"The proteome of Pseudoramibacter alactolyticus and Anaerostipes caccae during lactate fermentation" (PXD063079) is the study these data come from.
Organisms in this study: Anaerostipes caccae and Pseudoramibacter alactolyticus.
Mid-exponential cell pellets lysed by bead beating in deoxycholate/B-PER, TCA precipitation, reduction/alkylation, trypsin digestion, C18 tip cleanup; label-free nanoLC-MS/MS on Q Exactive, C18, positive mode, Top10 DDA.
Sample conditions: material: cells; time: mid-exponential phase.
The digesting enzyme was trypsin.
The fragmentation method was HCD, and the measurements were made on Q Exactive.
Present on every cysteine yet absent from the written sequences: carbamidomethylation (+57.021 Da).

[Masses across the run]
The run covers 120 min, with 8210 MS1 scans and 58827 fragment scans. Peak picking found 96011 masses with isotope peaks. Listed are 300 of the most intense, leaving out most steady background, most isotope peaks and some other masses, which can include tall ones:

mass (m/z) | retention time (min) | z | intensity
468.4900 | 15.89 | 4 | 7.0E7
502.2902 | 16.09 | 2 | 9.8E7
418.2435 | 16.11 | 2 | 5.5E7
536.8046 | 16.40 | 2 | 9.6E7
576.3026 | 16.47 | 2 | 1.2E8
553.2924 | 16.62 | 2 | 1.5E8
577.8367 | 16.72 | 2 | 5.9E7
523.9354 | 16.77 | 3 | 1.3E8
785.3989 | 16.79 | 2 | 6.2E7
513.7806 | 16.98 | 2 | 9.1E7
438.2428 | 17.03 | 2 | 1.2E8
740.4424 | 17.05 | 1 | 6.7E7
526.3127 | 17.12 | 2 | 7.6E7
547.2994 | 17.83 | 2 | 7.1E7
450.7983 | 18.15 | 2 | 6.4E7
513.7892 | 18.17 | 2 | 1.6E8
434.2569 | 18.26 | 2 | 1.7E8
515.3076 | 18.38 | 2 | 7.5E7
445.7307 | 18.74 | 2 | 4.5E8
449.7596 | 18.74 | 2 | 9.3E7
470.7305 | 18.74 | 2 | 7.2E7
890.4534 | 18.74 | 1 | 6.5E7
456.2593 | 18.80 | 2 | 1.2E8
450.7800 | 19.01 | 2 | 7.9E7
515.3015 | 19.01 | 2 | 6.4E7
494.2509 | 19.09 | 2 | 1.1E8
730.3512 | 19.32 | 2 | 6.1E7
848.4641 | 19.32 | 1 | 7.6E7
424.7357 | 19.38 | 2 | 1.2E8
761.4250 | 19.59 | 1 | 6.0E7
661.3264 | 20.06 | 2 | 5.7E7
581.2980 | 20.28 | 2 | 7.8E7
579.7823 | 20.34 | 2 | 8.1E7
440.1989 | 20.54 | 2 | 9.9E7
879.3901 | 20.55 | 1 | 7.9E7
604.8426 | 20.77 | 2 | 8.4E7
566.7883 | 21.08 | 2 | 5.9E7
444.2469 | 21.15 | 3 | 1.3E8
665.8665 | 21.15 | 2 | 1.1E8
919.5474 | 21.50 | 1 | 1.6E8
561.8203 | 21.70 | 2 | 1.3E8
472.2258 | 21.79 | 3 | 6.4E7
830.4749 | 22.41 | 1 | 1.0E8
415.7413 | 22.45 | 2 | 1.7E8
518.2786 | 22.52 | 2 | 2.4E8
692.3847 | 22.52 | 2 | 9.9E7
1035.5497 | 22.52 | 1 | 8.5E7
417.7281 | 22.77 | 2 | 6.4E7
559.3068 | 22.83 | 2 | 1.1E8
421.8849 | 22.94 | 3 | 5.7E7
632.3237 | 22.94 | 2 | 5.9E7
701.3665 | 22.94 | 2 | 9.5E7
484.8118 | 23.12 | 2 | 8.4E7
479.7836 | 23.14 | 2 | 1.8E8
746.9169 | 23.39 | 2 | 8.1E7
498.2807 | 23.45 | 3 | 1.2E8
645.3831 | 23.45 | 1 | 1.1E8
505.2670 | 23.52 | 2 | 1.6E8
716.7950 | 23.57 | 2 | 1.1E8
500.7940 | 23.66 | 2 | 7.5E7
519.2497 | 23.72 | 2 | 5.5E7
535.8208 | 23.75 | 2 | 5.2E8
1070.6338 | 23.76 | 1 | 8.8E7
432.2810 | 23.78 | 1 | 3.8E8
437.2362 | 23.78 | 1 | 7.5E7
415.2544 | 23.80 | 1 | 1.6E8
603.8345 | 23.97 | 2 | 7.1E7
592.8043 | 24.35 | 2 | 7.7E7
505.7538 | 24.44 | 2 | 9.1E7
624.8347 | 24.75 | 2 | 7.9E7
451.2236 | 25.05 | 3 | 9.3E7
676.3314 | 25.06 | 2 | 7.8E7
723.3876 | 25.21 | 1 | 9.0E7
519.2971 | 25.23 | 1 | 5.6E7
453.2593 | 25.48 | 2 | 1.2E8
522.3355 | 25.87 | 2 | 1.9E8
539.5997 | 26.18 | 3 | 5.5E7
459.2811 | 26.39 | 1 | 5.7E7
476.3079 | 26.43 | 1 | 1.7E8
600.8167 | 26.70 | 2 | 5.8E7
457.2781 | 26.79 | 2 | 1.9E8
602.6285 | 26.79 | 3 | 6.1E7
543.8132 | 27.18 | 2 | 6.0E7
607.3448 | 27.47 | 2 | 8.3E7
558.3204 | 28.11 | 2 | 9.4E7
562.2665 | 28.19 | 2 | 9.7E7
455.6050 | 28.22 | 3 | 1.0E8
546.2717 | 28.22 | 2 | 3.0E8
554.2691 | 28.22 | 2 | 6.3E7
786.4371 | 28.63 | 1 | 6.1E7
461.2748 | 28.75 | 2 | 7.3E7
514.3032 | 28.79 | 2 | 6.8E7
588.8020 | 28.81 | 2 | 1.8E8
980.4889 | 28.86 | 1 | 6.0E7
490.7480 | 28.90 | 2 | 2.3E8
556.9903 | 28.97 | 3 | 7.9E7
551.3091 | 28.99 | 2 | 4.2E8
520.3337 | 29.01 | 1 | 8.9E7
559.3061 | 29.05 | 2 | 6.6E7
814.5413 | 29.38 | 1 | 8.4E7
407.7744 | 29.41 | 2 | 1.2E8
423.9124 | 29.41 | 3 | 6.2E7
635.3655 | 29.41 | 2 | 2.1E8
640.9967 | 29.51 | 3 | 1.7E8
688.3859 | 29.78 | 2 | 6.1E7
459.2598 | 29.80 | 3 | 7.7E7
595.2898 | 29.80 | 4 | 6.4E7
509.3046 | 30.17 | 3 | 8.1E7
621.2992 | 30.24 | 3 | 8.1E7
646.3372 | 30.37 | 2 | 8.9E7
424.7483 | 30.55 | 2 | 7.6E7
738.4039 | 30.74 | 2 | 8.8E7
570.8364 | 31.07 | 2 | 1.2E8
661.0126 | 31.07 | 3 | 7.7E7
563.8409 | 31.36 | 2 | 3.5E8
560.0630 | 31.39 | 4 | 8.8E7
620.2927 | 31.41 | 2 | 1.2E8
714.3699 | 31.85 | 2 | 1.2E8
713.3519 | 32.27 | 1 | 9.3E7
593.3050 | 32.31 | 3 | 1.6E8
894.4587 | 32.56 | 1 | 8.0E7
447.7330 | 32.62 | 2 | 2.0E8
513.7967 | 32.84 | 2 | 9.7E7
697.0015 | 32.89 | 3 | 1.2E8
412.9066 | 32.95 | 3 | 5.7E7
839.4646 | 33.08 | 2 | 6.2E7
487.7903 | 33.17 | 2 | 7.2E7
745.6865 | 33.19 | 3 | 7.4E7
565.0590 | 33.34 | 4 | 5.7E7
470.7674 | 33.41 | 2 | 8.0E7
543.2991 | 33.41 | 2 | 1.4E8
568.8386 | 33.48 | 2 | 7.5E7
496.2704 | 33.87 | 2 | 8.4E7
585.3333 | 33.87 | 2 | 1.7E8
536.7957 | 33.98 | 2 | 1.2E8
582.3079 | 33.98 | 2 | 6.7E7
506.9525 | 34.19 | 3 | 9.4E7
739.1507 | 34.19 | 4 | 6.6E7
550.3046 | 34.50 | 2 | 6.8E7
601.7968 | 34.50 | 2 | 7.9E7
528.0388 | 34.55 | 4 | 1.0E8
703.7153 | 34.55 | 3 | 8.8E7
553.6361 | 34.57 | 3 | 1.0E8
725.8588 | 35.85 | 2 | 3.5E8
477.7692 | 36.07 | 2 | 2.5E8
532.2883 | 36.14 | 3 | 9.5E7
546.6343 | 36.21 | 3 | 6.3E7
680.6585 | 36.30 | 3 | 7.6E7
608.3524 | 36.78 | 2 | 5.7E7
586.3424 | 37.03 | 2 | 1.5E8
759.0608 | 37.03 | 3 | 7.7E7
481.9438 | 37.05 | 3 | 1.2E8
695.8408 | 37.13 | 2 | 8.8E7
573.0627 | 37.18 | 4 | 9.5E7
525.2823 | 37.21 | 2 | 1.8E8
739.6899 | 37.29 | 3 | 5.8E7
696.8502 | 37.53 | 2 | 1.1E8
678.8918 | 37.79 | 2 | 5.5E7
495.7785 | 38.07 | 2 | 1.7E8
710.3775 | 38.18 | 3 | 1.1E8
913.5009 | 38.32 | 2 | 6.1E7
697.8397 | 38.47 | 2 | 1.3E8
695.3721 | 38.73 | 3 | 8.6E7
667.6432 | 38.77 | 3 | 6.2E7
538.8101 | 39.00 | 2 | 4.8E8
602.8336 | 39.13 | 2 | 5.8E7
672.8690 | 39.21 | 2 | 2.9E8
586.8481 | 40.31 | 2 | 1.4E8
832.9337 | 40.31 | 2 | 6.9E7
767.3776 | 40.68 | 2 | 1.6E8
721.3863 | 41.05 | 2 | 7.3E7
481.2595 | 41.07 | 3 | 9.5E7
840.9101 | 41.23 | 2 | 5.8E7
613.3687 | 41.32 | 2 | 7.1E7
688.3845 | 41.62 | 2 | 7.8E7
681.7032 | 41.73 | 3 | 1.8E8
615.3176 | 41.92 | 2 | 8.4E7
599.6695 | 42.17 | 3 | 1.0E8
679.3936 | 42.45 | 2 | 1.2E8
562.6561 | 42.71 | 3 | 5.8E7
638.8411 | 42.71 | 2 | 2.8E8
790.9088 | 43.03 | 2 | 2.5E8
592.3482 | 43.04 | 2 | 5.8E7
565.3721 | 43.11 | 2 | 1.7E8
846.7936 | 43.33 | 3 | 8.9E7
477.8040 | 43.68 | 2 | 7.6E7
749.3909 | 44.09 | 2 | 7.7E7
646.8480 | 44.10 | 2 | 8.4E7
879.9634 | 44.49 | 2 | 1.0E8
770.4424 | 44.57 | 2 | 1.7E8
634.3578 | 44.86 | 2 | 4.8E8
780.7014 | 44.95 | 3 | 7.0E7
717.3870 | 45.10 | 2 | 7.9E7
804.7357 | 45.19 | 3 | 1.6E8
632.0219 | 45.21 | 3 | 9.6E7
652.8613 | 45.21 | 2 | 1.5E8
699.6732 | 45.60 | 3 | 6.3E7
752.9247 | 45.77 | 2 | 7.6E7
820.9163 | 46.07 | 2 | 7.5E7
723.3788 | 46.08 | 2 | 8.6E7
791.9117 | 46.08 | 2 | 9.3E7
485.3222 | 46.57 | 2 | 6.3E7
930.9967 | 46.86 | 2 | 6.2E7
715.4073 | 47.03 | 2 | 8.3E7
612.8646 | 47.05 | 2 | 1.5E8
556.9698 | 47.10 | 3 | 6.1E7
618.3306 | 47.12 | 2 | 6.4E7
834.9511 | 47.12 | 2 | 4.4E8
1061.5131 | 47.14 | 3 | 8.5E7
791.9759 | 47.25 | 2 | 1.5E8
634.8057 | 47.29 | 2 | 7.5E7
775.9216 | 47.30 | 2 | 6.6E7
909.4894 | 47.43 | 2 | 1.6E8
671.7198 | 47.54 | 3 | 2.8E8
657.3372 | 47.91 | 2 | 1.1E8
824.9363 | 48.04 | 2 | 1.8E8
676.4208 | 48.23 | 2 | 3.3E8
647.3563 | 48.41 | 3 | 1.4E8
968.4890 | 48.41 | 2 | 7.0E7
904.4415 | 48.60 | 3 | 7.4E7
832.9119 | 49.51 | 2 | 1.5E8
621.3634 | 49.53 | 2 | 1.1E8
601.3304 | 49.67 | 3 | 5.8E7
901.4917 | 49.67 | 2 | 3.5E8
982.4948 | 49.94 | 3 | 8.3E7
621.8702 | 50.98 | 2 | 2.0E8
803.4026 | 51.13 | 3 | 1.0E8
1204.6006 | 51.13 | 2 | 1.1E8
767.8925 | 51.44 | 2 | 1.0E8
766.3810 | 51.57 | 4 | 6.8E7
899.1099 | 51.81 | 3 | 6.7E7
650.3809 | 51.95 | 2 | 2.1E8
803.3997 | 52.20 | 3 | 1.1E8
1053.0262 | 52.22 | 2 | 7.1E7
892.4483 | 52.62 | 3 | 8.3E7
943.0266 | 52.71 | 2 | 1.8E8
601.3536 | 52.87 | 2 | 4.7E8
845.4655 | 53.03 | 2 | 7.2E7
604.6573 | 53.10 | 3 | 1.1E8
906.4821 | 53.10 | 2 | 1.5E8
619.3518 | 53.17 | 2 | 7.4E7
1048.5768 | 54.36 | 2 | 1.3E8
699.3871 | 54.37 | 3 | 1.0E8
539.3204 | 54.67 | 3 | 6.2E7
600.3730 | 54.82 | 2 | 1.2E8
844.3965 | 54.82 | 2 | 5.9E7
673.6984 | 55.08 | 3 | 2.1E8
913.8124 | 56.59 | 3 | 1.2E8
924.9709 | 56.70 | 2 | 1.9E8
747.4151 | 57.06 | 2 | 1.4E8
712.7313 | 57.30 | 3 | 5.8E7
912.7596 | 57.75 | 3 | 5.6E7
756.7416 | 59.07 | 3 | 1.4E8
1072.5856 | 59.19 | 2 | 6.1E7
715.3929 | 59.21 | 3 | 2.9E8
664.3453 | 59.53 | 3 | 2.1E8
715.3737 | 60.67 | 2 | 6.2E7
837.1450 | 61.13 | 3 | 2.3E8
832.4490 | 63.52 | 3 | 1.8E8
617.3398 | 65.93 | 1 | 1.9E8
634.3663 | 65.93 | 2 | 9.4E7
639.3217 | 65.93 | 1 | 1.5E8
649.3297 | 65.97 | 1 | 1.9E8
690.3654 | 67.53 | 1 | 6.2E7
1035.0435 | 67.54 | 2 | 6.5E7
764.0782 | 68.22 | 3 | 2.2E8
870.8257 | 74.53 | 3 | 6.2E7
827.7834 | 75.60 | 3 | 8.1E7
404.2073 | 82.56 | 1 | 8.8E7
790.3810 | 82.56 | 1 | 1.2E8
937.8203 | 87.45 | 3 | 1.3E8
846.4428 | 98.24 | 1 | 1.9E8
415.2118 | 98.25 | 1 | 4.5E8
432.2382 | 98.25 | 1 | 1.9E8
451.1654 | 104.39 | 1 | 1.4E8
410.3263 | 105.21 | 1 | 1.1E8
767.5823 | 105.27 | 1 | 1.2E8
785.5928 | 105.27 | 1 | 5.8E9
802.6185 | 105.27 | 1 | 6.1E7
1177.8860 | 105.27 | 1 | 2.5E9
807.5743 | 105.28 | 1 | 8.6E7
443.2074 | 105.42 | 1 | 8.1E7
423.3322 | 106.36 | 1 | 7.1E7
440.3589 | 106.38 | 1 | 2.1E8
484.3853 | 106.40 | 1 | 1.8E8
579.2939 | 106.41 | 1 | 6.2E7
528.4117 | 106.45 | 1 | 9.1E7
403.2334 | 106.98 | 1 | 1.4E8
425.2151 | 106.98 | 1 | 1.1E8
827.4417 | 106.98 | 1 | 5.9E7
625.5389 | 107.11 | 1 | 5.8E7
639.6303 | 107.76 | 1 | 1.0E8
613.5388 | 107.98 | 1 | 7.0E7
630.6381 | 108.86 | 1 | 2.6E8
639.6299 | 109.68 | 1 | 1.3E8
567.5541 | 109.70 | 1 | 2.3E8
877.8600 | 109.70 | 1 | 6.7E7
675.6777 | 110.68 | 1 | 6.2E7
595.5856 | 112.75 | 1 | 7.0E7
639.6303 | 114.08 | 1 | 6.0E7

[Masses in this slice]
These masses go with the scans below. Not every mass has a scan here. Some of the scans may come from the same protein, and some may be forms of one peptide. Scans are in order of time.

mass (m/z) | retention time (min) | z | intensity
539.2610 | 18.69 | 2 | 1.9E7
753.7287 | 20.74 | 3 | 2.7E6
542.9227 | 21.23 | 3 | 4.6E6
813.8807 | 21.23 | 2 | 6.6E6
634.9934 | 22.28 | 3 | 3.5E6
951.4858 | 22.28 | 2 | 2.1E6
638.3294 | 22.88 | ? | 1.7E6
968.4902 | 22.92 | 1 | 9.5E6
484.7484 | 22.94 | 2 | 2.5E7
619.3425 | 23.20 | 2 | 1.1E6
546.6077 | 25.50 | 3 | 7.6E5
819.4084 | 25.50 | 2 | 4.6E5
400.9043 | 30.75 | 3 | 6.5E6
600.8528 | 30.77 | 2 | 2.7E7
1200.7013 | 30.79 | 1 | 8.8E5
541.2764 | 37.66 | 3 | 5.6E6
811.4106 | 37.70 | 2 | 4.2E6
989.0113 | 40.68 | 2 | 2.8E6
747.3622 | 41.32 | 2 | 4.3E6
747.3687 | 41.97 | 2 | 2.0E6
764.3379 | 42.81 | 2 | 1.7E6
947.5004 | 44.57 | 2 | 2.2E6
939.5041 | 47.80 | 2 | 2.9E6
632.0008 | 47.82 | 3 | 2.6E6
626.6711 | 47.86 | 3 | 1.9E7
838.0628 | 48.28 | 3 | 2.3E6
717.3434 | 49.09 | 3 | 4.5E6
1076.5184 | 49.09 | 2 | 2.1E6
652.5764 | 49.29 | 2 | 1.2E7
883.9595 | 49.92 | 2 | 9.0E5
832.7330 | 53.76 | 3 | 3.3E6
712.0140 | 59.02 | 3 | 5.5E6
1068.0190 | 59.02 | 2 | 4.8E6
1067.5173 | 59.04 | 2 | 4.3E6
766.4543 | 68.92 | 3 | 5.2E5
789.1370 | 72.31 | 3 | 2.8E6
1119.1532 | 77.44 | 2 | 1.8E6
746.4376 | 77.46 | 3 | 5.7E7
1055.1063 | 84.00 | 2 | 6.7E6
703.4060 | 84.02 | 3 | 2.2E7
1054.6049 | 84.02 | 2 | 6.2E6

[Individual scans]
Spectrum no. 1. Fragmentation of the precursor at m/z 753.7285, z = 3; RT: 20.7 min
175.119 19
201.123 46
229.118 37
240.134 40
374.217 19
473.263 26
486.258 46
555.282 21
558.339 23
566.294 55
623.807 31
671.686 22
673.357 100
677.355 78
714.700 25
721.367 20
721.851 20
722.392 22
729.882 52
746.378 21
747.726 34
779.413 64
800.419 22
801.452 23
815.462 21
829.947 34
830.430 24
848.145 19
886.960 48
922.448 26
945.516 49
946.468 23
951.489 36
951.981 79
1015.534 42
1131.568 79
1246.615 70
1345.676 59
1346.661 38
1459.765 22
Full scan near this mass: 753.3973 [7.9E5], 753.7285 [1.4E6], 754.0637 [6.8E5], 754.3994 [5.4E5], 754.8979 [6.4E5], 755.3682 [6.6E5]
Rank 1: VEKENTVIVDGEGSKDAIQAR isolated at M+1, 0.99
Labelled peaks: 673.357 y6 | 1131.568 y11 | 677.355 y19 3+ | 1246.615 y12 | 779.413 y15 2+ | 1345.676 y13 | 566.294 y11 2+ | 729.882 y14 2+ | 945.516 y9 | 886.960 y17 2+ | 486.258 b4 | 201.123 a2 | 1015.534 y19 2+ | 229.118 b2 | 951.489 y18 2+ | 829.947 y16 2+ | 747.726 precursor-NH3 3+ | 623.807 y12 2+ | 473.263 y9 2+ | 801.452 y7 | 558.339 y5 | 800.419 b7 | 721.367 y14-NH3 2+ | 374.217 y3 | 175.119 y1

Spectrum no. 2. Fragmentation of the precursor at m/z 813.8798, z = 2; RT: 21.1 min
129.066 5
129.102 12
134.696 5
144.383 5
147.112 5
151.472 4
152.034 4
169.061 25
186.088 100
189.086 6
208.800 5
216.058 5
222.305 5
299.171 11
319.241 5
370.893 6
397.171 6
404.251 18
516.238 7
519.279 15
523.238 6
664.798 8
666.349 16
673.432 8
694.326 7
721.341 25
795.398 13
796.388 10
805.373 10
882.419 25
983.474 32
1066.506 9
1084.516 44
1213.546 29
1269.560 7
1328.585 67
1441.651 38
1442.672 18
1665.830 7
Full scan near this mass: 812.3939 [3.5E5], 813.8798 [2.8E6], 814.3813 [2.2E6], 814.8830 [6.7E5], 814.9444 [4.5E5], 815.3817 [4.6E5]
Rank 1: GQLDETTSEFDKEK, 0.99
Labelled peaks: 186.088 b2 | 1328.585 y11 | 1084.516 y9 | 1441.651 y12 | 983.474 y8 | 1213.546 y10 | 169.061 b2-NH3 | 882.419 y7 | 721.341 y12 2+ | 404.251 y3 | 666.349 y5 | 519.279 y4 | 795.398 y6 | 129.102 y1-H2O | 299.171 b3 | 805.373 precursor-NH3 2+ | 1066.506 y9-H2O | 664.798 y11 2+ | 189.086 TS internal | 397.171 b4-NH3 | 147.112 y1

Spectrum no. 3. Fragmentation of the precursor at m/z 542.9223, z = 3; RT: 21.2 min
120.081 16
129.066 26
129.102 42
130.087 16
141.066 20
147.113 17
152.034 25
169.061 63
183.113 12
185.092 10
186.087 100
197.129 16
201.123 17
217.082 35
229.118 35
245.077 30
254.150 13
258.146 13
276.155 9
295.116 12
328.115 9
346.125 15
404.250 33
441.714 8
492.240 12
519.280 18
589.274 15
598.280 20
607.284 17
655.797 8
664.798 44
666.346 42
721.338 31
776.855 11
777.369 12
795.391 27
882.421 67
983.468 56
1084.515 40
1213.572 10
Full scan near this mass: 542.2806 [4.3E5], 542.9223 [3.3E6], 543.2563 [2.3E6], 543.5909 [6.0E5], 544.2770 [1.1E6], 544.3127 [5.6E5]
Same neutral mass as scan 2, at another charge and at about the same time. Recurring here: that scan's y4, y5, y6, y7, y8, y9, y11 2+ and y12 2+.
Rank 1: GQLDETTSEFDKEK, 0.99
Labelled peaks: 186.087 b2 | 882.421 y7 | 169.061 b2-NH3 | 983.468 y8 | 664.798 y11 2+ | 129.102 y1-H2O | 666.346 y5 | 1084.515 y9 | 217.082 SE internal | 229.118 LD internal | 404.250 y3 | 721.338 y12 2+ | 245.077 DE internal | 795.391 y6 | 598.280 y10-H2O 2+ | 519.280 y4 | 201.123 LD-CO internal | 147.113 y1 | 607.284 y10 2+ | 120.081 Imm-F | 130.087 y1-NH3 | 346.125 DET internal | 258.146 y2-H2O | 492.240 y8 2+ | 776.855 y13-NH3 2+ | 276.155 y2 | 328.115 DET-H2O internal | 655.797 y11-H2O 2+ | 441.714 y7 2+

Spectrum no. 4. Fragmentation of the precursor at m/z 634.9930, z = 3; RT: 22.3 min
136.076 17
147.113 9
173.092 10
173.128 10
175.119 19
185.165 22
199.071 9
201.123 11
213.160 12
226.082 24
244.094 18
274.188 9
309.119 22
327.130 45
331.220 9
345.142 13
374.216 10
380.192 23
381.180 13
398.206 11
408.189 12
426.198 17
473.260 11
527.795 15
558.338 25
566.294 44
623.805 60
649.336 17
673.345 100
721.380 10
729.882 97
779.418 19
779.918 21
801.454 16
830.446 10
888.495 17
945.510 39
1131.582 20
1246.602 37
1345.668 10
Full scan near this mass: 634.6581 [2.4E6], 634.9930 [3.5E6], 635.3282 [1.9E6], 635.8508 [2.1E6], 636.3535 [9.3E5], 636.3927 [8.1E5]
Rank 1: ENTVIVDGEGSKDAIQAR isolated at M+1, 0.99
Labelled peaks: 673.345 y13 2+ | 729.882 y14 2+ | 623.805 y12 2+ | 327.130 b3-H2O | 566.294 y11 2+ | 945.510 y9 | 1246.602 y12 | 558.338 y5 | 226.082 b2-H2O | 185.165 VI-CO internal | 779.918 y15 2+ iso1 | 1131.582 y11 | 779.418 y15 2+ | 175.119 y1 | 244.094 b2 | 888.495 y8 | 426.198 b4-H2O | 801.454 y7 | 345.142 b3 | 213.160 VI internal | 473.260 y9 2+ | 201.123 TV internal | 721.380 y14-NH3 2+ | 173.128 TV-CO internal | 1345.668 y13 | 374.216 y3

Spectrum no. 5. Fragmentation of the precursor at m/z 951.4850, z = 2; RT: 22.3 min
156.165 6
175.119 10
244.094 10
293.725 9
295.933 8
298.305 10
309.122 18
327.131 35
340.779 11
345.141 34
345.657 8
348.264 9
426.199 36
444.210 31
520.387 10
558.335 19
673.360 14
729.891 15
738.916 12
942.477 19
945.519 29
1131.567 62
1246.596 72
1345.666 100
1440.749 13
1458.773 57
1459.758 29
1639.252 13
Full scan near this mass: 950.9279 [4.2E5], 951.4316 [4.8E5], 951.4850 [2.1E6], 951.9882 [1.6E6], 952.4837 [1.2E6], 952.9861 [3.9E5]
Rank 1: ENTVIVDGEGSKDAIQAR, 0.99
Labelled peaks: 1345.666 y13 | 1246.596 y12 | 1131.567 y11 | 1458.773 y14 | 426.199 b4-H2O | 327.131 b3-H2O | 345.141 b3 | 444.210 b4 | 945.519 y9 | 558.335 y5 | 942.477 precursor-H2O 2+ | 729.891 y14 2+ | 673.360 y6 | 1440.749 y14-H2O | 244.094 b2 | 175.119 y1

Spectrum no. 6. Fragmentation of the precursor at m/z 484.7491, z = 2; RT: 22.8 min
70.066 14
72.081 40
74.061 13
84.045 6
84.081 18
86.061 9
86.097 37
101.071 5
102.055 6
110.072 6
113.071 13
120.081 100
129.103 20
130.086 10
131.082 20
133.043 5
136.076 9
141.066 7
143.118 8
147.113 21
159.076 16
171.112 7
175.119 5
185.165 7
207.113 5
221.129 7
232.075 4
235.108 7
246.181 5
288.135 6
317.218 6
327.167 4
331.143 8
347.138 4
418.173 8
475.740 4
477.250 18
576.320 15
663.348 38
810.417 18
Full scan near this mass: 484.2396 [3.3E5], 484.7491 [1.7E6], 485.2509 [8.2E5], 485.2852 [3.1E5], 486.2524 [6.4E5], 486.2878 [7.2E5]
Rank 1: GTFSVCAVK, 0.99
Labelled peaks: 120.081 Imm-F | 72.081 Imm-V | 663.348 y6 | 147.113 y1 | 131.082 a2 | 129.103 y1-H2O | 477.250 y4 | 810.417 y7 | 84.081 Imm-K-NH3 | 159.076 b2 | 576.320 y5 | 74.061 Imm-T | 130.086 y1-NH3 | 331.143 VCA internal | 418.173 SVCA internal | 143.118 AV-CO internal | 235.108 FS internal | 141.066 b2-H2O | 171.112 AV internal | 288.135 b3-H2O | 317.218 y3 | 246.181 y2 | 207.113 FS-CO internal | 133.043 Imm-C(cam) | 475.740 precursor-H2O 2+ | 232.075 CA internal | 347.138 SVC internal

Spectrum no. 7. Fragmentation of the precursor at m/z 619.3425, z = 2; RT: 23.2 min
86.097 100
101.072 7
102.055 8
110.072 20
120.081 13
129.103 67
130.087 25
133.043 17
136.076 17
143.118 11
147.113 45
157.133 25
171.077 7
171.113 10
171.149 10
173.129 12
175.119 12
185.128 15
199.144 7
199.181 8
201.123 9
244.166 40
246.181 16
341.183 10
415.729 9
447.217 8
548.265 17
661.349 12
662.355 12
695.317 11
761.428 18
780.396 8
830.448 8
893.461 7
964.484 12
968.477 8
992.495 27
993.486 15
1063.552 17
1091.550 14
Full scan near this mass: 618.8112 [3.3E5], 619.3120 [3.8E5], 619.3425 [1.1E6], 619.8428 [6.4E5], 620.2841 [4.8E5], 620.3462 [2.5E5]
Rank 1: LRGTFSVCAVK, 0.85
Labelled peaks: 86.097 Imm-L/I | 129.103 y1-H2O | 147.113 y1 | 992.495 b9 | 130.087 y1-NH3 | 761.428 b7 | 133.043 Imm-C(cam) | 246.181 y2 | 1091.550 b10 | 120.081 Imm-F | 662.355 b6 | 968.477 y9 | 893.461 y8-H2O

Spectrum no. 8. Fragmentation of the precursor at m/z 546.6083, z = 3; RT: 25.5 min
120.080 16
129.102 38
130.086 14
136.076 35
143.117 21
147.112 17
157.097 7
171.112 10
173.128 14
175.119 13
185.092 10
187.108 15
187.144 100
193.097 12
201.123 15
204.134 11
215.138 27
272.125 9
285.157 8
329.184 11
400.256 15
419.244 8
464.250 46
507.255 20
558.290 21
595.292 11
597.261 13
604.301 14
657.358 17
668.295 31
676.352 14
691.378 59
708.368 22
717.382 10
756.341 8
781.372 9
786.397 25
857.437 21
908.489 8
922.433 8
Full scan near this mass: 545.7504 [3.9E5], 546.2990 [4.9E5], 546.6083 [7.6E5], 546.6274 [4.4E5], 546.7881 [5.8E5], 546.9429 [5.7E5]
Rank 1: KATDAAVEAIAEM[Oxidation]SSK, 0.90
Labelled peaks: 129.102 y1-H2O | 668.295 y6 | 786.397 b8 | 857.437 b9 | 558.290 b6 | 147.112 y1 | 657.358 b7 | 130.086 y1-NH3 | 597.261 y5 | 329.184 b7 2+ | 717.382 y7-CH4SO | 781.372 y7

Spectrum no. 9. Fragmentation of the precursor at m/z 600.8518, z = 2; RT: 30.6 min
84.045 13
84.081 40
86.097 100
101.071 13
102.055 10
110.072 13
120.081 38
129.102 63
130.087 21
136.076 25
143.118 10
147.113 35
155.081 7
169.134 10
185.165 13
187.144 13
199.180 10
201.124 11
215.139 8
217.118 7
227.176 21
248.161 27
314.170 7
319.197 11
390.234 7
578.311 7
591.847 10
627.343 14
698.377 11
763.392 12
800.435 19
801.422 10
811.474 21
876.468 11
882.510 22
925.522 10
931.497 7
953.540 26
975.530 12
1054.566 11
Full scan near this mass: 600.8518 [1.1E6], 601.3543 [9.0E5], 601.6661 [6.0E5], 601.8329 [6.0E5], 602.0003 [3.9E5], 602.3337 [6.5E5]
Rank 1: LRLEDALAATK, 0.99
Labelled peaks: 86.097 Imm-L/I | 129.102 y1-H2O | 84.081 Imm-K-NH3 | 147.113 y1 | 248.161 y2 | 953.540 b9 | 882.510 b8 | 130.087 y1-NH3 | 811.474 b7 | 627.343 b5 | 84.045 Imm-E-H2O | 698.377 b6 | 319.197 y3 | 102.055 Imm-E | 591.847 precursor-H2O 2+ | 390.234 y4 | 931.497 y9

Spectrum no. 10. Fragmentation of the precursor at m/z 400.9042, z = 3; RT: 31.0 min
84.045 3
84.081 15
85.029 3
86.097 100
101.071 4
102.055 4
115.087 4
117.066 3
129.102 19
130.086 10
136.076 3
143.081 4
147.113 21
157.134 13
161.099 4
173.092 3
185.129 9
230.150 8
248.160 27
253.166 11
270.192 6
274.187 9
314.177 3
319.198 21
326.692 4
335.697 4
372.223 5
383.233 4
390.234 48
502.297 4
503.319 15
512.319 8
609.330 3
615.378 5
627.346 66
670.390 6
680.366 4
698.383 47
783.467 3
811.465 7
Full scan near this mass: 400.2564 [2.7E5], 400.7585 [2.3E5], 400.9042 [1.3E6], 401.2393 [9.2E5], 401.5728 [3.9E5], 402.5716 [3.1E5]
Same neutral mass as scan 9, in a different charge state and at about the same time. The peaks in common include scan 9's b5, b6, b7, y1, y2, y3 and y4.
Rank 1: LRLEDALAATK, 0.99
Labelled peaks: 86.097 Imm-L/I | 627.346 b5 | 390.234 y4 | 698.383 b6 | 248.160 y2 | 319.198 y3 | 147.113 y1 | 129.102 y1-H2O | 84.081 Imm-K-NH3 | 503.319 y5 | 157.134 AL-CO internal | 253.166 b2-NH3 | 130.086 y1-NH3 | 185.129 AL internal | 512.319 b4 | 230.150 y2-H2O | 811.465 b7 | 670.390 a6 | 270.192 b2 | 372.223 y4-H2O | 143.081 AA internal | 102.055 Imm-E | 115.087 AA-CO internal | 680.366 b6-H2O | 173.092 AT internal | 84.045 Imm-E-H2O | 314.177 b5 2+ | 783.467 a7 | 609.330 b5-H2O

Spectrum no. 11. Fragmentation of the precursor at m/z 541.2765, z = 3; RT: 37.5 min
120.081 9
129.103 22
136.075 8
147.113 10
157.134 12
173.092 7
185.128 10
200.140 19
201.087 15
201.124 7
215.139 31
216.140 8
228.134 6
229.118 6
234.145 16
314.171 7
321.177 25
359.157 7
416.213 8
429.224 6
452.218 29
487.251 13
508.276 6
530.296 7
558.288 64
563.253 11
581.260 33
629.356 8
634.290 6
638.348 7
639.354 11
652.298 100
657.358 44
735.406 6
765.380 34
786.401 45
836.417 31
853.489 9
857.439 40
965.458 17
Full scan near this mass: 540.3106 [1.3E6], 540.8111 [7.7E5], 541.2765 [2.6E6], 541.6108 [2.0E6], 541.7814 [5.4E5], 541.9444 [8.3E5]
Compared with scan 8, the neutral mass is about 16.00 Da lighter. Recurring here: scan 8's b6, b7, b8, b9 and y1. Shifted by that mass: scan 8's y5 to 581.260, y6 to 652.298, y7 to 765.380.
Rank 1: KATDAAVEAIAEMSSK, 0.99
Labelled peaks: 652.298 y6 | 558.288 b6 | 786.401 b8 | 657.358 b7 | 857.439 b9 | 765.380 y7 | 581.260 y5 | 836.417 y8 | 452.218 y4 | 321.177 y3 | 129.103 y1-H2O | 200.140 b2 | 965.458 y9 | 234.145 y2 | 201.087 EA internal | 487.251 b5 | 157.134 AI-CO internal | 563.253 y5-H2O | 147.113 y1 | 185.128 AI internal | 416.213 b4 | 173.092 AT internal | 359.157 ATDA internal | 530.296 a6 | 201.124 VE-CO internal | 314.171 EAI internal | 229.118 VE internal | 634.290 y6-H2O | 429.224 b9 2+

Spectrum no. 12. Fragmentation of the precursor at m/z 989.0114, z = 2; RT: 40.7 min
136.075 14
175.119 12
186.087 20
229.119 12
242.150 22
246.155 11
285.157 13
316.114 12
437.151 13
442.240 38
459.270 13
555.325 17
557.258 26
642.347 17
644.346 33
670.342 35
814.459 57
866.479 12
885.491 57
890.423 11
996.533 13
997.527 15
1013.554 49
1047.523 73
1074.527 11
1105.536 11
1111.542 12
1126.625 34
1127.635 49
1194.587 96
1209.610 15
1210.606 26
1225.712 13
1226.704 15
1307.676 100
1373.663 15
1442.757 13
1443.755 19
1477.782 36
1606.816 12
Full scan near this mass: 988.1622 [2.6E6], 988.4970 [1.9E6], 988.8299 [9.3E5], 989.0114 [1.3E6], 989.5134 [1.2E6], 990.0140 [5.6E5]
Rank 1: AAVEEGIIFGGGSAYIHASK, 0.90
Labelled peaks: 1307.676 y13 | 1194.587 y12 | 1047.523 y11 | 442.240 y4 | 1477.782 y15 | 670.342 b7 | 557.258 b6 | 242.150 b3 | 642.347 a7 | 555.325 y5 | 136.075 Imm-Y | 1606.816 y16 | 229.119 VE internal | 316.114 EEG internal

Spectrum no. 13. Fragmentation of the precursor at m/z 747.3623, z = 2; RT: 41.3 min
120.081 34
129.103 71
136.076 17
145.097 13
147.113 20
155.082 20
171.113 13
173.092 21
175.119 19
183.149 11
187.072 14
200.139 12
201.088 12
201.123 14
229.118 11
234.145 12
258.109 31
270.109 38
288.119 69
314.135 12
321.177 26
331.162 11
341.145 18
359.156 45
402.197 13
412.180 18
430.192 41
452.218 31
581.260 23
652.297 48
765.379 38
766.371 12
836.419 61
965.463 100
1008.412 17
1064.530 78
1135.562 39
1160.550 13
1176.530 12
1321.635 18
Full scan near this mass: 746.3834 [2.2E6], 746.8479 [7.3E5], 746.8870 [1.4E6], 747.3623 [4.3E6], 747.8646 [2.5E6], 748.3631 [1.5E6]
Compared with scan 11, this peptide measures about 128.10 Da lighter. The peaks in common include scan 11's y2, y3, y4, y5, y6, y7, y8 and y9. Shifted by that mass: that scan's b4 to 288.119 (b3 here), b5 to 359.156 (b4 here), b6 to 430.192 (b5 here).
Rank 1: ATDAAVEAIAEMSSK, 0.99
Labelled peaks: 965.463 y9 | 1064.530 y10 | 129.103 y1-H2O | 288.119 b3 | 836.419 y8 | 652.297 y6 | 359.156 b4 | 430.192 b5 | 1135.562 y11 | 270.109 b3-H2O | 765.379 y7 | 258.109 DAA internal | 452.218 y4 | 321.177 y3 | 581.260 y5 | 173.092 b2 | 155.082 b2-H2O | 147.113 y1 | 412.180 b5-H2O | 1321.635 y13 | 341.145 b4-H2O | 187.072 DA internal | 201.123 VE-CO internal | 402.197 a5 | 171.113 AV internal | 145.097 a2 | 234.145 y2 | 201.088 EA internal | 331.162 a4 | 229.118 VE internal

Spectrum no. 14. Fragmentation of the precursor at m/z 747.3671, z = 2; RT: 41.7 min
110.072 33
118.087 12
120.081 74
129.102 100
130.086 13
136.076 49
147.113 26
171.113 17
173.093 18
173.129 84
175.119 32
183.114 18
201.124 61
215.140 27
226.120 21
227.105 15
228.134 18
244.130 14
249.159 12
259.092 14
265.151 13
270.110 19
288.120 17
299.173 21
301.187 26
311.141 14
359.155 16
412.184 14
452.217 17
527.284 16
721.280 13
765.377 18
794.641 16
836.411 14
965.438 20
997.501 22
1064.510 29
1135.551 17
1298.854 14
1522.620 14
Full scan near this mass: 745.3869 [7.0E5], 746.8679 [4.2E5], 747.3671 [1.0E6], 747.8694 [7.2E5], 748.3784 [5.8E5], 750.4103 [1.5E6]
Same precursor as scan 13 and at about the same time. The peaks in common include that scan's b3, b4, y1, y4, y7, y8, y10 and y11.
Rank 1: ATDAAVEAIAEMSSK, 0.90
Labelled peaks: 129.102 y1-H2O | 1064.510 y10 | 147.113 y1 | 270.110 b3-H2O | 765.377 y7 | 173.093 b2 | 452.217 y4 | 1135.551 y11 | 288.120 b3 | 359.155 b4 | 412.184 b5-H2O | 836.411 y8 | 130.086 y1-NH3

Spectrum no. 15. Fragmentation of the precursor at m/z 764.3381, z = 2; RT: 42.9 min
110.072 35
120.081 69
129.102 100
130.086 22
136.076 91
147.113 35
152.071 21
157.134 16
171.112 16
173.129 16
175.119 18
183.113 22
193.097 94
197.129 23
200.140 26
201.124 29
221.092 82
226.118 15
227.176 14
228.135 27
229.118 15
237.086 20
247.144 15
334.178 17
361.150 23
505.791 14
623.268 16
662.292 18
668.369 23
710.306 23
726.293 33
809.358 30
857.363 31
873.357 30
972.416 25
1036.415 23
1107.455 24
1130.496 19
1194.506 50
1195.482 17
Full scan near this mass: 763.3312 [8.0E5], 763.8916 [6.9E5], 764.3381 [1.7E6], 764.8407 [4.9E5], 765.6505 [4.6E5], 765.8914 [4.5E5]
Rank 1: GYLSAYFSTDM[Oxidation]EK, 0.99
Labelled peaks: 129.102 y1-H2O | 193.097 a2 | 136.076 Imm-Y | 221.092 b2 | 120.081 Imm-F | 1194.506 y10 | 147.113 y1 | 726.293 y6 | 873.357 y7 | 201.124 LS internal | 1107.455 y9 | 1036.415 y8 | 183.113 LS-H2O internal | 130.086 y1-NH3 | 1130.496 y10-CH4SO | 662.292 y6-CH4SO | 334.178 b3 | 173.129 LS-CO internal

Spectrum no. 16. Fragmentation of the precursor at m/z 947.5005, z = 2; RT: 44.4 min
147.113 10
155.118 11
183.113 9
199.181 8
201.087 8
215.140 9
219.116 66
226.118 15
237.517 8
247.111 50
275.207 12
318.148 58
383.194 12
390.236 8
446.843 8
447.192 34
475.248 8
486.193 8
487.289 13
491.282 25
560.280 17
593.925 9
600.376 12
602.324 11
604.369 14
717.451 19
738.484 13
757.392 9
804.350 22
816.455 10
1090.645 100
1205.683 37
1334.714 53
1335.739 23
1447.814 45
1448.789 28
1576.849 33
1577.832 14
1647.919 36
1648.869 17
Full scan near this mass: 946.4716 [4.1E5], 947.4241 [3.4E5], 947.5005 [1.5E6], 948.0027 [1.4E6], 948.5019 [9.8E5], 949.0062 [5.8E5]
Rank 1: M[Oxidation]VAELEDPYILITDKK, 0.99
Labelled peaks: 1090.645 y9 | 219.116 a2 | 318.148 b3 | 1334.714 y11 | 247.111 b2 | 1447.814 y12 | 1205.683 y10 | 447.192 b4 | 1576.849 y13 | 491.282 y4 | 804.350 b7 | 717.451 y6 | 560.280 b5 | 604.369 y5 | 487.289 PYIL internal | 600.376 PYILI internal | 383.194 b4-CH4SO | 275.207 y2 | 147.113 y1 | 183.113 b2-CH4SO | 215.140 IT internal | 201.087 AE internal | 390.236 y3

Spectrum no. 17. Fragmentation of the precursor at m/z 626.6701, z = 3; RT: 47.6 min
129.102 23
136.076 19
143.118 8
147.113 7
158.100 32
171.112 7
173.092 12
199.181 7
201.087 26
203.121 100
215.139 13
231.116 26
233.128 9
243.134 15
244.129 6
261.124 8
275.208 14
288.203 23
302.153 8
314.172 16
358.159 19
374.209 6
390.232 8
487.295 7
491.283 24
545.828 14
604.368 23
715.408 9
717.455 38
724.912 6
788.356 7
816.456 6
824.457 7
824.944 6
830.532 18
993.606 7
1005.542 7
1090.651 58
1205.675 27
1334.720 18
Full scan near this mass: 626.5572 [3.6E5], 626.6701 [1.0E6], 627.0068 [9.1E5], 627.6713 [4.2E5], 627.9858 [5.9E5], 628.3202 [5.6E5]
Relative to scan 16, the neutral mass is about 16.00 Da lighter. Recurring here: scan 16's y2, y3, y4, y5, y6, y9, y10 and y11. Shifted by that mass: that scan's b2 to 231.116, b3 to 302.153, b7 to 788.356.
Rank 1: MVAELEDPYILITDKK, 0.99
Labelled peaks: 203.121 a2 | 1090.651 y9 | 717.455 y6 | 1205.675 y10 | 231.116 b2 | 201.087 AE internal | 491.283 y4 | 129.102 y1-H2O | 604.368 y5 | 358.159 LED internal | 136.076 Imm-Y | 1334.720 y11 | 830.532 y7 | 314.172 AEL internal | 243.134 EL internal | 545.828 y9 2+ | 275.208 y2 | 215.139 IT internal | 173.092 AE-CO internal | 233.128 PY-CO internal | 715.408 y12-H2O 2+ | 390.232 y3 | 143.118 VA-CO internal | 261.124 PY internal | 302.153 b3 | 147.113 y1 | 788.356 b7 | 171.112 VA internal | 993.606 y8 | 824.457 y14 2+ | 374.209 PYI internal | 244.129 DK internal

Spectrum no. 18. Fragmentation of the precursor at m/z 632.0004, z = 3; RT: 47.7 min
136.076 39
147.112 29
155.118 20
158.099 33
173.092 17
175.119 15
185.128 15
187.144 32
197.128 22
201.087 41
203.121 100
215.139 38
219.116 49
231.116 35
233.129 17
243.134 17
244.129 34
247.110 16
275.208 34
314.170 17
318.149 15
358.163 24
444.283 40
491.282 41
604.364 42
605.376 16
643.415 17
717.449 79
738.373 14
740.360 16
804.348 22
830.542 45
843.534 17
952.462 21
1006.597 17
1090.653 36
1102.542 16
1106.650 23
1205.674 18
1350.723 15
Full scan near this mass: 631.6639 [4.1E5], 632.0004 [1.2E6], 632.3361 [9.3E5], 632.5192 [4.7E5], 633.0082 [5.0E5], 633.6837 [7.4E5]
Same neutral mass as scan 16, at another charge, but 3 min later. The peaks in common include that scan's b7, y1, y2, y4, y5, y6, y9 and y10.
Rank 1: M[Oxidation]VAELEDPYILITDKK, 0.99
Labelled peaks: 717.449 y6 | 219.116 a2 | 830.542 y7 | 604.364 y5 | 491.282 y4 | 201.087 AE internal | 136.076 Imm-Y | 215.139 IT internal | 1090.653 y9 | 244.129 DK internal | 275.208 y2 | 187.144 IT-CO internal | 147.112 y1 | 358.163 LED internal | 804.348 b7 | 197.128 IT-H2O internal | 1205.674 y10 | 173.092 AE-CO internal | 314.170 AEL internal | 243.134 EL internal | 247.110 b2 | 318.149 b3

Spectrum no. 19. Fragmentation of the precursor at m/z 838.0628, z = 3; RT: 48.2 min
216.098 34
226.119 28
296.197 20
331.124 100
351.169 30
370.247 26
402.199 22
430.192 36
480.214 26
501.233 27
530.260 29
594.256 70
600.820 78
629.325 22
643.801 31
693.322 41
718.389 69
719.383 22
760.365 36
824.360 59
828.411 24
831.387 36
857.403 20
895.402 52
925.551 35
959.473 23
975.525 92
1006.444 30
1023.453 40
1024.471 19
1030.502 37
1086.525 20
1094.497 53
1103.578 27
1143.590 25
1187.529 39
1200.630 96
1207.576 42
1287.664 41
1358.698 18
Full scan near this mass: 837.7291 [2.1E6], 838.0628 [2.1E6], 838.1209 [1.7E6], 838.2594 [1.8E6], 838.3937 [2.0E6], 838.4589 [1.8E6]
Rank 1: TNDVAGDGTTTATVLAQAMVNEGM[Oxidation]K isolated at M+1, 0.99
Labelled peaks: 331.124 b3 | 594.256 y5 | 824.360 y7 | 1094.497 y10 | 895.402 y8 | 1207.576 y11 | 693.322 y6 | 1023.453 y9 | 1187.529 b13-H2O | 1030.502 y10-CH4SO | 760.365 y7-CH4SO | 430.192 b4 | 216.098 b2 | 351.169 y3 | 1006.444 y9-NH3 | 530.260 y5-CH4SO | 501.233 b5 | 480.214 y4 | 629.325 y6-CH4SO | 402.199 a4

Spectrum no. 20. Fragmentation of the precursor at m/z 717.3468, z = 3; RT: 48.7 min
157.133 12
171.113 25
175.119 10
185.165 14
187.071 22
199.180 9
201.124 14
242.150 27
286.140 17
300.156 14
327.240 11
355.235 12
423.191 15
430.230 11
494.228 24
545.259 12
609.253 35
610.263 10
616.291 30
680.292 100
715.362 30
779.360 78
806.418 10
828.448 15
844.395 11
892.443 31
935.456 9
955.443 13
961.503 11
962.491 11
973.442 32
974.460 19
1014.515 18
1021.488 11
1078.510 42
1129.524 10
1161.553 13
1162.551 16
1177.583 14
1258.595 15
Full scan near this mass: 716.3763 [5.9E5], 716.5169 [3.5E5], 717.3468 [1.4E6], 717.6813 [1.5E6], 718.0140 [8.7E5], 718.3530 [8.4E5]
Rank 1: VAAISASDEEVGELVADAM[Oxidation]EK, 0.99
Labelled peaks: 680.292 y6 | 779.360 y7 | 1078.510 y10 | 609.253 y5 | 973.442 b10 | 892.443 y8 | 715.362 b8 | 616.291 y6-CH4SO | 242.150 b3 | 171.113 b2 | 494.228 y4 | 187.071 GE internal | 1014.515 y10-CH4SO | 286.140 EVG internal | 828.448 y8-CH4SO | 423.191 y3 | 300.156 GEL internal | 201.124 IS internal | 1177.583 y11 | 955.443 b10-H2O | 355.235 b4 | 545.259 y5-CH4SO | 1021.488 y9 | 430.230 y4-CH4SO | 327.240 a4

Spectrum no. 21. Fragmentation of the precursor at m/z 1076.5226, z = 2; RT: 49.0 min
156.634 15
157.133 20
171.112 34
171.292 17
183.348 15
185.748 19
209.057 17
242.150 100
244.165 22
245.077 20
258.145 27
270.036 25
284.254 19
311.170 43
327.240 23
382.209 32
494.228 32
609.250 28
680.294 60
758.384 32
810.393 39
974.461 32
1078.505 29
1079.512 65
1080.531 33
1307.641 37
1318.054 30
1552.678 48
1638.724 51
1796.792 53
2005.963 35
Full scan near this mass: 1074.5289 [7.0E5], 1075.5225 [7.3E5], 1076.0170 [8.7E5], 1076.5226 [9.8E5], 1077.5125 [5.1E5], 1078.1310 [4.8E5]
Rank 1: VAAISASDEEVGELVADAM[Oxidation]EK isolated at M+2, 0.90
Labelled peaks: 242.150 b3 | 1079.512 y10 iso1 | 680.294 y6 | 171.112 b2 | 494.228 y4 | 1078.505 y10 | 609.250 y5 | 258.145 y2-H2O

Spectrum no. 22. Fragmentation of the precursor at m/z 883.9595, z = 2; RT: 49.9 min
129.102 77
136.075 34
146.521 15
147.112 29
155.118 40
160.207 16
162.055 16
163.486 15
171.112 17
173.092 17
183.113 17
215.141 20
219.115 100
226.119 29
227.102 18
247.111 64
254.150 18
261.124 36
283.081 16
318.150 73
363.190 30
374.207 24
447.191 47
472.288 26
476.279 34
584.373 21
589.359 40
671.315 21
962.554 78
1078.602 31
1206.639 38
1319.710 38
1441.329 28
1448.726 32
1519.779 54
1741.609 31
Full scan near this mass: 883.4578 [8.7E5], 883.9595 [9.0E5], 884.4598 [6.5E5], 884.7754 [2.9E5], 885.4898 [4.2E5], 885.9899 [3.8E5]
Rank 1: M[Oxidation]VAELEDPYILITDK isolated at M+1, 0.90
Labelled peaks: 219.115 a2 | 962.554 y8 | 129.102 y1-H2O | 318.150 b3 | 247.111 b2 | 1519.779 y13 | 447.191 b4 | 589.359 y5 | 1206.639 y10 | 1319.710 y11 | 261.124 PY internal | 136.075 Imm-Y | 476.279 y4 | 1448.726 y12 | 363.190 y3 | 147.112 y1 | 374.207 PYI internal | 671.315 b6-H2O | 215.141 IT internal | 254.150 b3-CH4SO | 183.113 b2-CH4SO | 171.112 VA internal

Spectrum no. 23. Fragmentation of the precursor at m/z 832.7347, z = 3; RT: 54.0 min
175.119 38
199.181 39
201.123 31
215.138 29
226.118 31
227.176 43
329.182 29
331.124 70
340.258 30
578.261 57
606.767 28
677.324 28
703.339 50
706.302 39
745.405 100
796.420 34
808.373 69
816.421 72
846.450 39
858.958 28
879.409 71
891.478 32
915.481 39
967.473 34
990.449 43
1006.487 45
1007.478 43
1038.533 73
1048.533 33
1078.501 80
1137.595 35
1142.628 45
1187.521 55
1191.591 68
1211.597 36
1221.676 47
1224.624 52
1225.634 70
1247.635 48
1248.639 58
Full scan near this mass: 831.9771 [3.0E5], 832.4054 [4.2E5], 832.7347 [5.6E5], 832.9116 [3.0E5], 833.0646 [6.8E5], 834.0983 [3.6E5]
Rank 1: TNDVAGDGTTTATVLAQAMVNEGMK isolated at M+1, 0.90
Labelled peaks: 1078.501 y10 | 879.409 y8 | 331.124 b3 | 808.373 y7 | 1191.591 y11 | 578.261 y5 | 1187.521 b13-H2O | 990.449 y9-NH3 | 1007.478 y9 | 677.324 y6

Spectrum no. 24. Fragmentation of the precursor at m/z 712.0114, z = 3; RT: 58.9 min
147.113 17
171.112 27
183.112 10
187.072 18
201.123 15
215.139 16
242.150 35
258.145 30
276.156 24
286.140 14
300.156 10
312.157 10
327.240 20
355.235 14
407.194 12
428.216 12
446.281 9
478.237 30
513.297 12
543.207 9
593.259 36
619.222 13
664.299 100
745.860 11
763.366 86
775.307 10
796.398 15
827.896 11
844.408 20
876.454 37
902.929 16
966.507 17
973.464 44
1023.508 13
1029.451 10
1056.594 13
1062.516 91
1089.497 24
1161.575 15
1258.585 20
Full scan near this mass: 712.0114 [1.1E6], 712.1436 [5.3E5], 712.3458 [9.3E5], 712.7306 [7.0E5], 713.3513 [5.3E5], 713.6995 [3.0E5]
Compared with scan 20, this peptide measures about 16.01 Da lighter. The peaks in common include that scan's b2, b3, b4 and b10. Moved by the same mass: that scan's y3 to 407.194, y5 to 593.259, y6 to 664.299, y7 to 763.366, y8 to 876.454.
Rank 1: VAAISASDEEVGELVADAMEK, 0.99
Labelled peaks: 664.299 y6 | 1062.516 y10 | 763.366 y7 | 973.464 b10 | 876.454 y8 | 593.259 y5 | 242.150 b3 | 258.145 y2-H2O | 478.237 y4 | 171.112 b2 | 276.156 y2 | 844.408 b9 | 327.240 a4 | 1258.585 b13 | 187.072 GE internal | 147.113 y1 | 1161.575 y11 | 201.123 IS internal | 355.235 b4 | 286.140 EVG internal | 513.297 b6 | 407.194 y3 | 183.112 IS-H2O internal | 300.156 GEL internal

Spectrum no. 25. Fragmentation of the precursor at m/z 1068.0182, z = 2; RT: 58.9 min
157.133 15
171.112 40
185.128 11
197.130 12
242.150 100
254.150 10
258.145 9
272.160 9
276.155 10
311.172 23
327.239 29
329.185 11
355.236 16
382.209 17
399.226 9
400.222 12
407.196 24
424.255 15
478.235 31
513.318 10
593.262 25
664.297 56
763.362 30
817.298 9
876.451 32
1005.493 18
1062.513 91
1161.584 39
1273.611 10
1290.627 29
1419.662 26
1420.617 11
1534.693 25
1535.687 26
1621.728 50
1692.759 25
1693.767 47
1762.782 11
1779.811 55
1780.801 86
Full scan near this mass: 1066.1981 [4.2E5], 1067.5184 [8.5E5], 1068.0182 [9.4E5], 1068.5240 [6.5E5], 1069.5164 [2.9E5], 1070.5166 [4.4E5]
Rank 1: VAAISASDEEVGELVADAMEK isolated at M+1, 0.99
Labelled peaks: 242.150 b3 | 1062.513 y10 | 1780.801 y17 iso1 | 664.297 y6 | 1779.811 y17 | 1621.728 y15 | 1693.767 y16 iso1 | 171.112 b2 | 1161.584 y11 | 876.451 y8 | 478.235 y4 | 763.362 y7 | 1290.627 y12 | 327.239 a4 | 1535.687 y14 iso1 | 1419.662 y13 | 1534.693 y14 | 1692.759 y16 | 593.262 y5 | 407.196 y3 | 1005.493 y9 | 355.236 b4 | 424.255 b5-H2O | 157.133 AI-CO internal | 1762.782 y17-NH3 | 185.128 AI internal | 276.155 y2 | 254.150 AIS-H2O internal | 272.160 AIS internal | 399.226 VGEL internal | 258.145 y2-H2O

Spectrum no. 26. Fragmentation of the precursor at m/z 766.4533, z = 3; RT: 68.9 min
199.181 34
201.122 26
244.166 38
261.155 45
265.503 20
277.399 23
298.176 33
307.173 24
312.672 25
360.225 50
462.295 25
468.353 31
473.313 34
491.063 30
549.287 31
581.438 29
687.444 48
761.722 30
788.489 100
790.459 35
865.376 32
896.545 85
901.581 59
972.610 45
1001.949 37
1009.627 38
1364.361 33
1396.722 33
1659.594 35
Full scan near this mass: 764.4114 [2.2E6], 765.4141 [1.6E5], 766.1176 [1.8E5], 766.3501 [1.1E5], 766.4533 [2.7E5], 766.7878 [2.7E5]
Rank 1: KLLIIAEDIEGEALTTLIVNK isolated at M+1, 0.99
Labelled peaks: 788.489 y7 | 896.545 b8 | 901.581 y8 | 360.225 y3 | 687.444 y6 | 972.610 y9 | 261.155 y2 | 1009.627 b9 | 473.313 y4 | 468.353 b4 | 581.438 b5

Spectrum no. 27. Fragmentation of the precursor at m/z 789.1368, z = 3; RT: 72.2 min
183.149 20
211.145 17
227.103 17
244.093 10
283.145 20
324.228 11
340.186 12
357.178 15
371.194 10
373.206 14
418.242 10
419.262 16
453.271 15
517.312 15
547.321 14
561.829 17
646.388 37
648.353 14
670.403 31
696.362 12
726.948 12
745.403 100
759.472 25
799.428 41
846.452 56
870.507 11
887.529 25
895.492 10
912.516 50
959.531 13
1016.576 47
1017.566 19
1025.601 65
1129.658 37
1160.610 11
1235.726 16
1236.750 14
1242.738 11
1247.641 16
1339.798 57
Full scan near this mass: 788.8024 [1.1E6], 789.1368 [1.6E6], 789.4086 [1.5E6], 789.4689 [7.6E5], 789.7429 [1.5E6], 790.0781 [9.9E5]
Rank 1: KISNIQDILPILEQIVQSGKK isolated at M+1, 0.99
Labelled peaks: 1025.601 b9 | 1339.798 y12 | 912.516 b8 | 1016.576 y9 | 799.428 b7 | 646.388 y6 | 1129.658 y10 | 670.403 y12 2+ | 759.472 y7 | 887.529 y8 | 183.149 LP-CO internal | 561.829 b10 2+ | 211.145 LP internal | 419.262 y4 | 1235.726 b11 | 453.271 PILE internal | 357.178 IQD internal | 547.321 y5 | 726.948 y13 2+ | 324.228 ILP internal | 870.507 y8-NH3 | 1242.738 y11 | 244.093 QD internal | 895.492 b8-NH3 | 371.194 LEQ internal

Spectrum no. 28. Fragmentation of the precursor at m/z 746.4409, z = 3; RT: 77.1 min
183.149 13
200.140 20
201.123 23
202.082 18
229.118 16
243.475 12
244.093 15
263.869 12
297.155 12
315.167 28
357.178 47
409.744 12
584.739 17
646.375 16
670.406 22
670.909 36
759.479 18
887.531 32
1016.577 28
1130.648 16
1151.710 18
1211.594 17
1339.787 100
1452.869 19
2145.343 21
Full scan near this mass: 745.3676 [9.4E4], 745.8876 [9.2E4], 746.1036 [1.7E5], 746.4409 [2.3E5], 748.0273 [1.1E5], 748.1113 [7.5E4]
Rank 1: ISNIQDILPILEQIVQSGKK isolated at M+1, 0.90
Labelled peaks: 1339.787 y12 | 357.178 IQD internal | 670.909 y12 2+ iso1 | 887.531 y8 | 315.167 b3 | 1016.577 y9 | 201.123 b2 | 670.406 y12 2+ | 1452.869 y13 | 759.479 y7 | 202.082 SN internal | 229.118 DI internal | 244.093 QD internal | 297.155 b3-H2O

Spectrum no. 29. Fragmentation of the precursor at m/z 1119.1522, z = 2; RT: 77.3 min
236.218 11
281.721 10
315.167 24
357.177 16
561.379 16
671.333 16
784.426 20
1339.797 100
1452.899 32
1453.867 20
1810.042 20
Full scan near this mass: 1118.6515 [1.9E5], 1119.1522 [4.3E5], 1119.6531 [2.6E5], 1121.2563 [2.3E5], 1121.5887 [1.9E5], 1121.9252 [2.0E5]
Rank 1: ISNIQDILPILEQIVQSGKK isolated at M+1, 0.60
Labelled peaks: 1339.797 y12 | 1452.899 y13 | 315.167 b3 | 784.426 b7 | 671.333 b6 | 357.177 IQD internal

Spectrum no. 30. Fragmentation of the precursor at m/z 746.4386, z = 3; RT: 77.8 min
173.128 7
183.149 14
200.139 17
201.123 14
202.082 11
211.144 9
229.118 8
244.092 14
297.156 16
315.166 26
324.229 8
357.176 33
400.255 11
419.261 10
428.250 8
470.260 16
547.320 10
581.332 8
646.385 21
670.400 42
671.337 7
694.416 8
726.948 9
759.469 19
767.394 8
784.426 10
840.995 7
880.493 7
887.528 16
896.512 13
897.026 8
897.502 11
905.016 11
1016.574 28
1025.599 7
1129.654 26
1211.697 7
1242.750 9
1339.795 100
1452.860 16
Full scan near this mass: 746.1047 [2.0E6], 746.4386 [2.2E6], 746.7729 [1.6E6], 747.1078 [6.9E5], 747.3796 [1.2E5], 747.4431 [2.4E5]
Rank 1: ISNIQDILPILEQIVQSGKK isolated at M+1, 0.99
Labelled peaks: 1339.795 y12 | 670.400 y12 2+ | 357.176 IQD internal | 1016.574 y9 | 1129.654 y10 | 315.166 b3 | 646.385 y6 | 759.469 y7 | 887.528 y8 | 297.156 b3-H2O | 1452.860 y13 | 470.260 IQDI internal | 201.123 b2 | 244.092 QD internal | 183.149 LP-CO internal | 896.512 y16-NH3 2+ | 905.016 y16 2+ | 202.082 SN internal | 400.255 a4 | 897.502 b8 | 419.261 y4 | 784.426 b7 | 547.320 y5 | 1242.750 y11 | 211.144 LP internal | 726.948 y13 2+ | 229.118 DI internal | 324.229 ILP internal | 694.416 PILEQI internal | 428.250 b4 | 581.332 PILEQ internal | 767.394 b7-NH3 | 671.337 b6 | 840.995 y15 2+ | 173.128 a2

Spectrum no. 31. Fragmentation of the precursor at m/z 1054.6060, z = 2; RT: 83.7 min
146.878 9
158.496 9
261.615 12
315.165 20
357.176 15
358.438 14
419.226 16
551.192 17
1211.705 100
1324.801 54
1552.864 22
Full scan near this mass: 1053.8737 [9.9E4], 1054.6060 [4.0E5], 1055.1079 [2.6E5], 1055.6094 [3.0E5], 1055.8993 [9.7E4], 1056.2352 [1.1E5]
Rank 1: ISNIQDILPILEQIVQSGK, 0.90
Labelled peaks: 1211.705 y11 | 1324.801 y12 | 1552.864 y14 | 315.165 b3 | 419.226 y4 | 357.176 IQD internal

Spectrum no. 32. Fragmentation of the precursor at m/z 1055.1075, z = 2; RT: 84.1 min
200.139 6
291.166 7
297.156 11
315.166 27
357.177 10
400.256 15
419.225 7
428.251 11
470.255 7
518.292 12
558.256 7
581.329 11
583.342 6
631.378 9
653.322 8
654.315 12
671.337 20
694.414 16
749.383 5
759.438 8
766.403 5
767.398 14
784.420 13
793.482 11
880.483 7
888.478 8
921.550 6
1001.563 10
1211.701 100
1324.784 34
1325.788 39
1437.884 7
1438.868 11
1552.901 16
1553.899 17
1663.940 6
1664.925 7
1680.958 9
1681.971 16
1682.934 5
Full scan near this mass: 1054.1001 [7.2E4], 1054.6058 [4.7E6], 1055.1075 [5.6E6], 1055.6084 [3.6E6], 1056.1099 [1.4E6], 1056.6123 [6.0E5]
Rank 1: ISNIQDILPILEQIVQSGK isolated at M+1, 0.99
Labelled peaks: 1211.701 y11 | 1325.788 y12 iso1 | 1324.784 y12 | 315.166 b3 | 671.337 b6 | 1553.899 y14 iso1 | 694.414 PILEQI internal | 1681.971 y15 iso1 | 1552.901 y14 | 400.256 a4 | 767.398 b7-NH3 | 784.420 b7 | 518.292 y5 | 654.315 b6-NH3 | 297.156 b3-H2O | 428.251 b4 | 581.329 PILEQ internal | 357.177 IQD internal | 1001.563 y9 | 1680.958 y15 | 631.378 y6 | 888.478 y8 | 759.438 y7 | 653.322 b6-H2O | 880.483 b8-NH3 | 291.166 y3 | 419.225 y4 | 1663.940 y15-NH3 | 766.403 b7-H2O

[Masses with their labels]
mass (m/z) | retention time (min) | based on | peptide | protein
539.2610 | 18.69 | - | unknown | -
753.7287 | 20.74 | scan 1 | VEKENTVIVDGEGSKDAIQAR isolated at M+1 | groL
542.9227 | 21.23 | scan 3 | GQLDETTSEFDKEK | groL
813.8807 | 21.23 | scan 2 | GQLDETTSEFDKEK | groL
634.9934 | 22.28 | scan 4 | ENTVIVDGEGSKDAIQAR isolated at M+1 | groL
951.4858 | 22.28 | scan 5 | ENTVIVDGEGSKDAIQAR | groL
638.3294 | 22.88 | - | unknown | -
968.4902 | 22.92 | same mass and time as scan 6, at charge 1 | GTFSVCAVK | groL
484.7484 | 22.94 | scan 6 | GTFSVCAVK | groL
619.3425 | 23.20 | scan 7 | LRGTFSVCAVK | groL
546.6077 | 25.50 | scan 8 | KATDAAVEAIAEM[Oxidation]SSK | groL
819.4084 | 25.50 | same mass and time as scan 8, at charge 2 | KATDAAVEAIAEM[Oxidation]SSK | groL
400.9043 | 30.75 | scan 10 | LRLEDALAATK | groL
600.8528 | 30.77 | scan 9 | LRLEDALAATK | groL
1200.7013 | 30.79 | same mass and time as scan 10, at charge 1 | LRLEDALAATK | groL
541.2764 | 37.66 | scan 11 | KATDAAVEAIAEMSSK | groL
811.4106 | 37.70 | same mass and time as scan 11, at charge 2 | KATDAAVEAIAEMSSK | groL
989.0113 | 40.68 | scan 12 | AAVEEGIIFGGGSAYIHASK | groL
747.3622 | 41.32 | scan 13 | ATDAAVEAIAEMSSK | groL
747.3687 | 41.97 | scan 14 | ATDAAVEAIAEMSSK | groL
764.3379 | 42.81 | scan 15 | GYLSAYFSTDM[Oxidation]EK | groL
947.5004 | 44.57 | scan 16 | M[Oxidation]VAELEDPYILITDKK | groL
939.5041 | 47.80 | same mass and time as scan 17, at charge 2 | MVAELEDPYILITDKK | groL
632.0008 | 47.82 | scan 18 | M[Oxidation]VAELEDPYILITDKK | groL
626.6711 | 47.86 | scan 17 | MVAELEDPYILITDKK | groL
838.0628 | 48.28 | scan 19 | TNDVAGDGTTTATVLAQAMVNEGM[Oxidation]K isolated at M+1 | groL
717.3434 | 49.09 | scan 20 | VAAISASDEEVGELVADAM[Oxidation]EK | groL
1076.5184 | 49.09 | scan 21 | VAAISASDEEVGELVADAM[Oxidation]EK isolated at M+2 | groL
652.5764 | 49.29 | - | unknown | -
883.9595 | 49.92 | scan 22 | M[Oxidation]VAELEDPYILITDK isolated at M+1 | groL
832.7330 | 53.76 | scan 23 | TNDVAGDGTTTATVLAQAMVNEGMK isolated at M+1 | groL
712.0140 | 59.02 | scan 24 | VAAISASDEEVGELVADAMEK | groL
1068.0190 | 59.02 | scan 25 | VAAISASDEEVGELVADAMEK isolated at M+1 | groL
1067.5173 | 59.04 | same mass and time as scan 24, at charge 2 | VAAISASDEEVGELVADAMEK | groL
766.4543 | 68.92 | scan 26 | KLLIIAEDIEGEALTTLIVNK isolated at M+1 | groL
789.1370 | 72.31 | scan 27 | KISNIQDILPILEQIVQSGKK isolated at M+1 | groL
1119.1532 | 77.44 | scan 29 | ISNIQDILPILEQIVQSGKK isolated at M+1 (uncertain) | groL, if the peptide is right
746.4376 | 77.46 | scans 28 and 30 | ISNIQDILPILEQIVQSGKK isolated at M+1 | groL
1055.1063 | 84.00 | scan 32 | ISNIQDILPILEQIVQSGK isolated at M+1 | groL
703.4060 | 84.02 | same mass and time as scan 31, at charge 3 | ISNIQDILPILEQIVQSGK | groL
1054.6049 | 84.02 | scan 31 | ISNIQDILPILEQIVQSGK | groL

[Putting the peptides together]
- Scans 1, 2, 3, 4, 5, 6, 7, 8, 9, 10, 11, 12, 13, 14, 15, 16, 17, 18, 19, 20, 21, 22, 23, 24, 25, 26, 27, 28, 30, 31 and 32: 18 peptides of Chaperonin GroEL (groL, B0MGN8, Anaerostipes caccae). These scans cover residues 80-104, 121-136, 146-166, 196-275, 323-343, 349-362 and 392-422 of its 542 residues. Scan 29 may belong here too.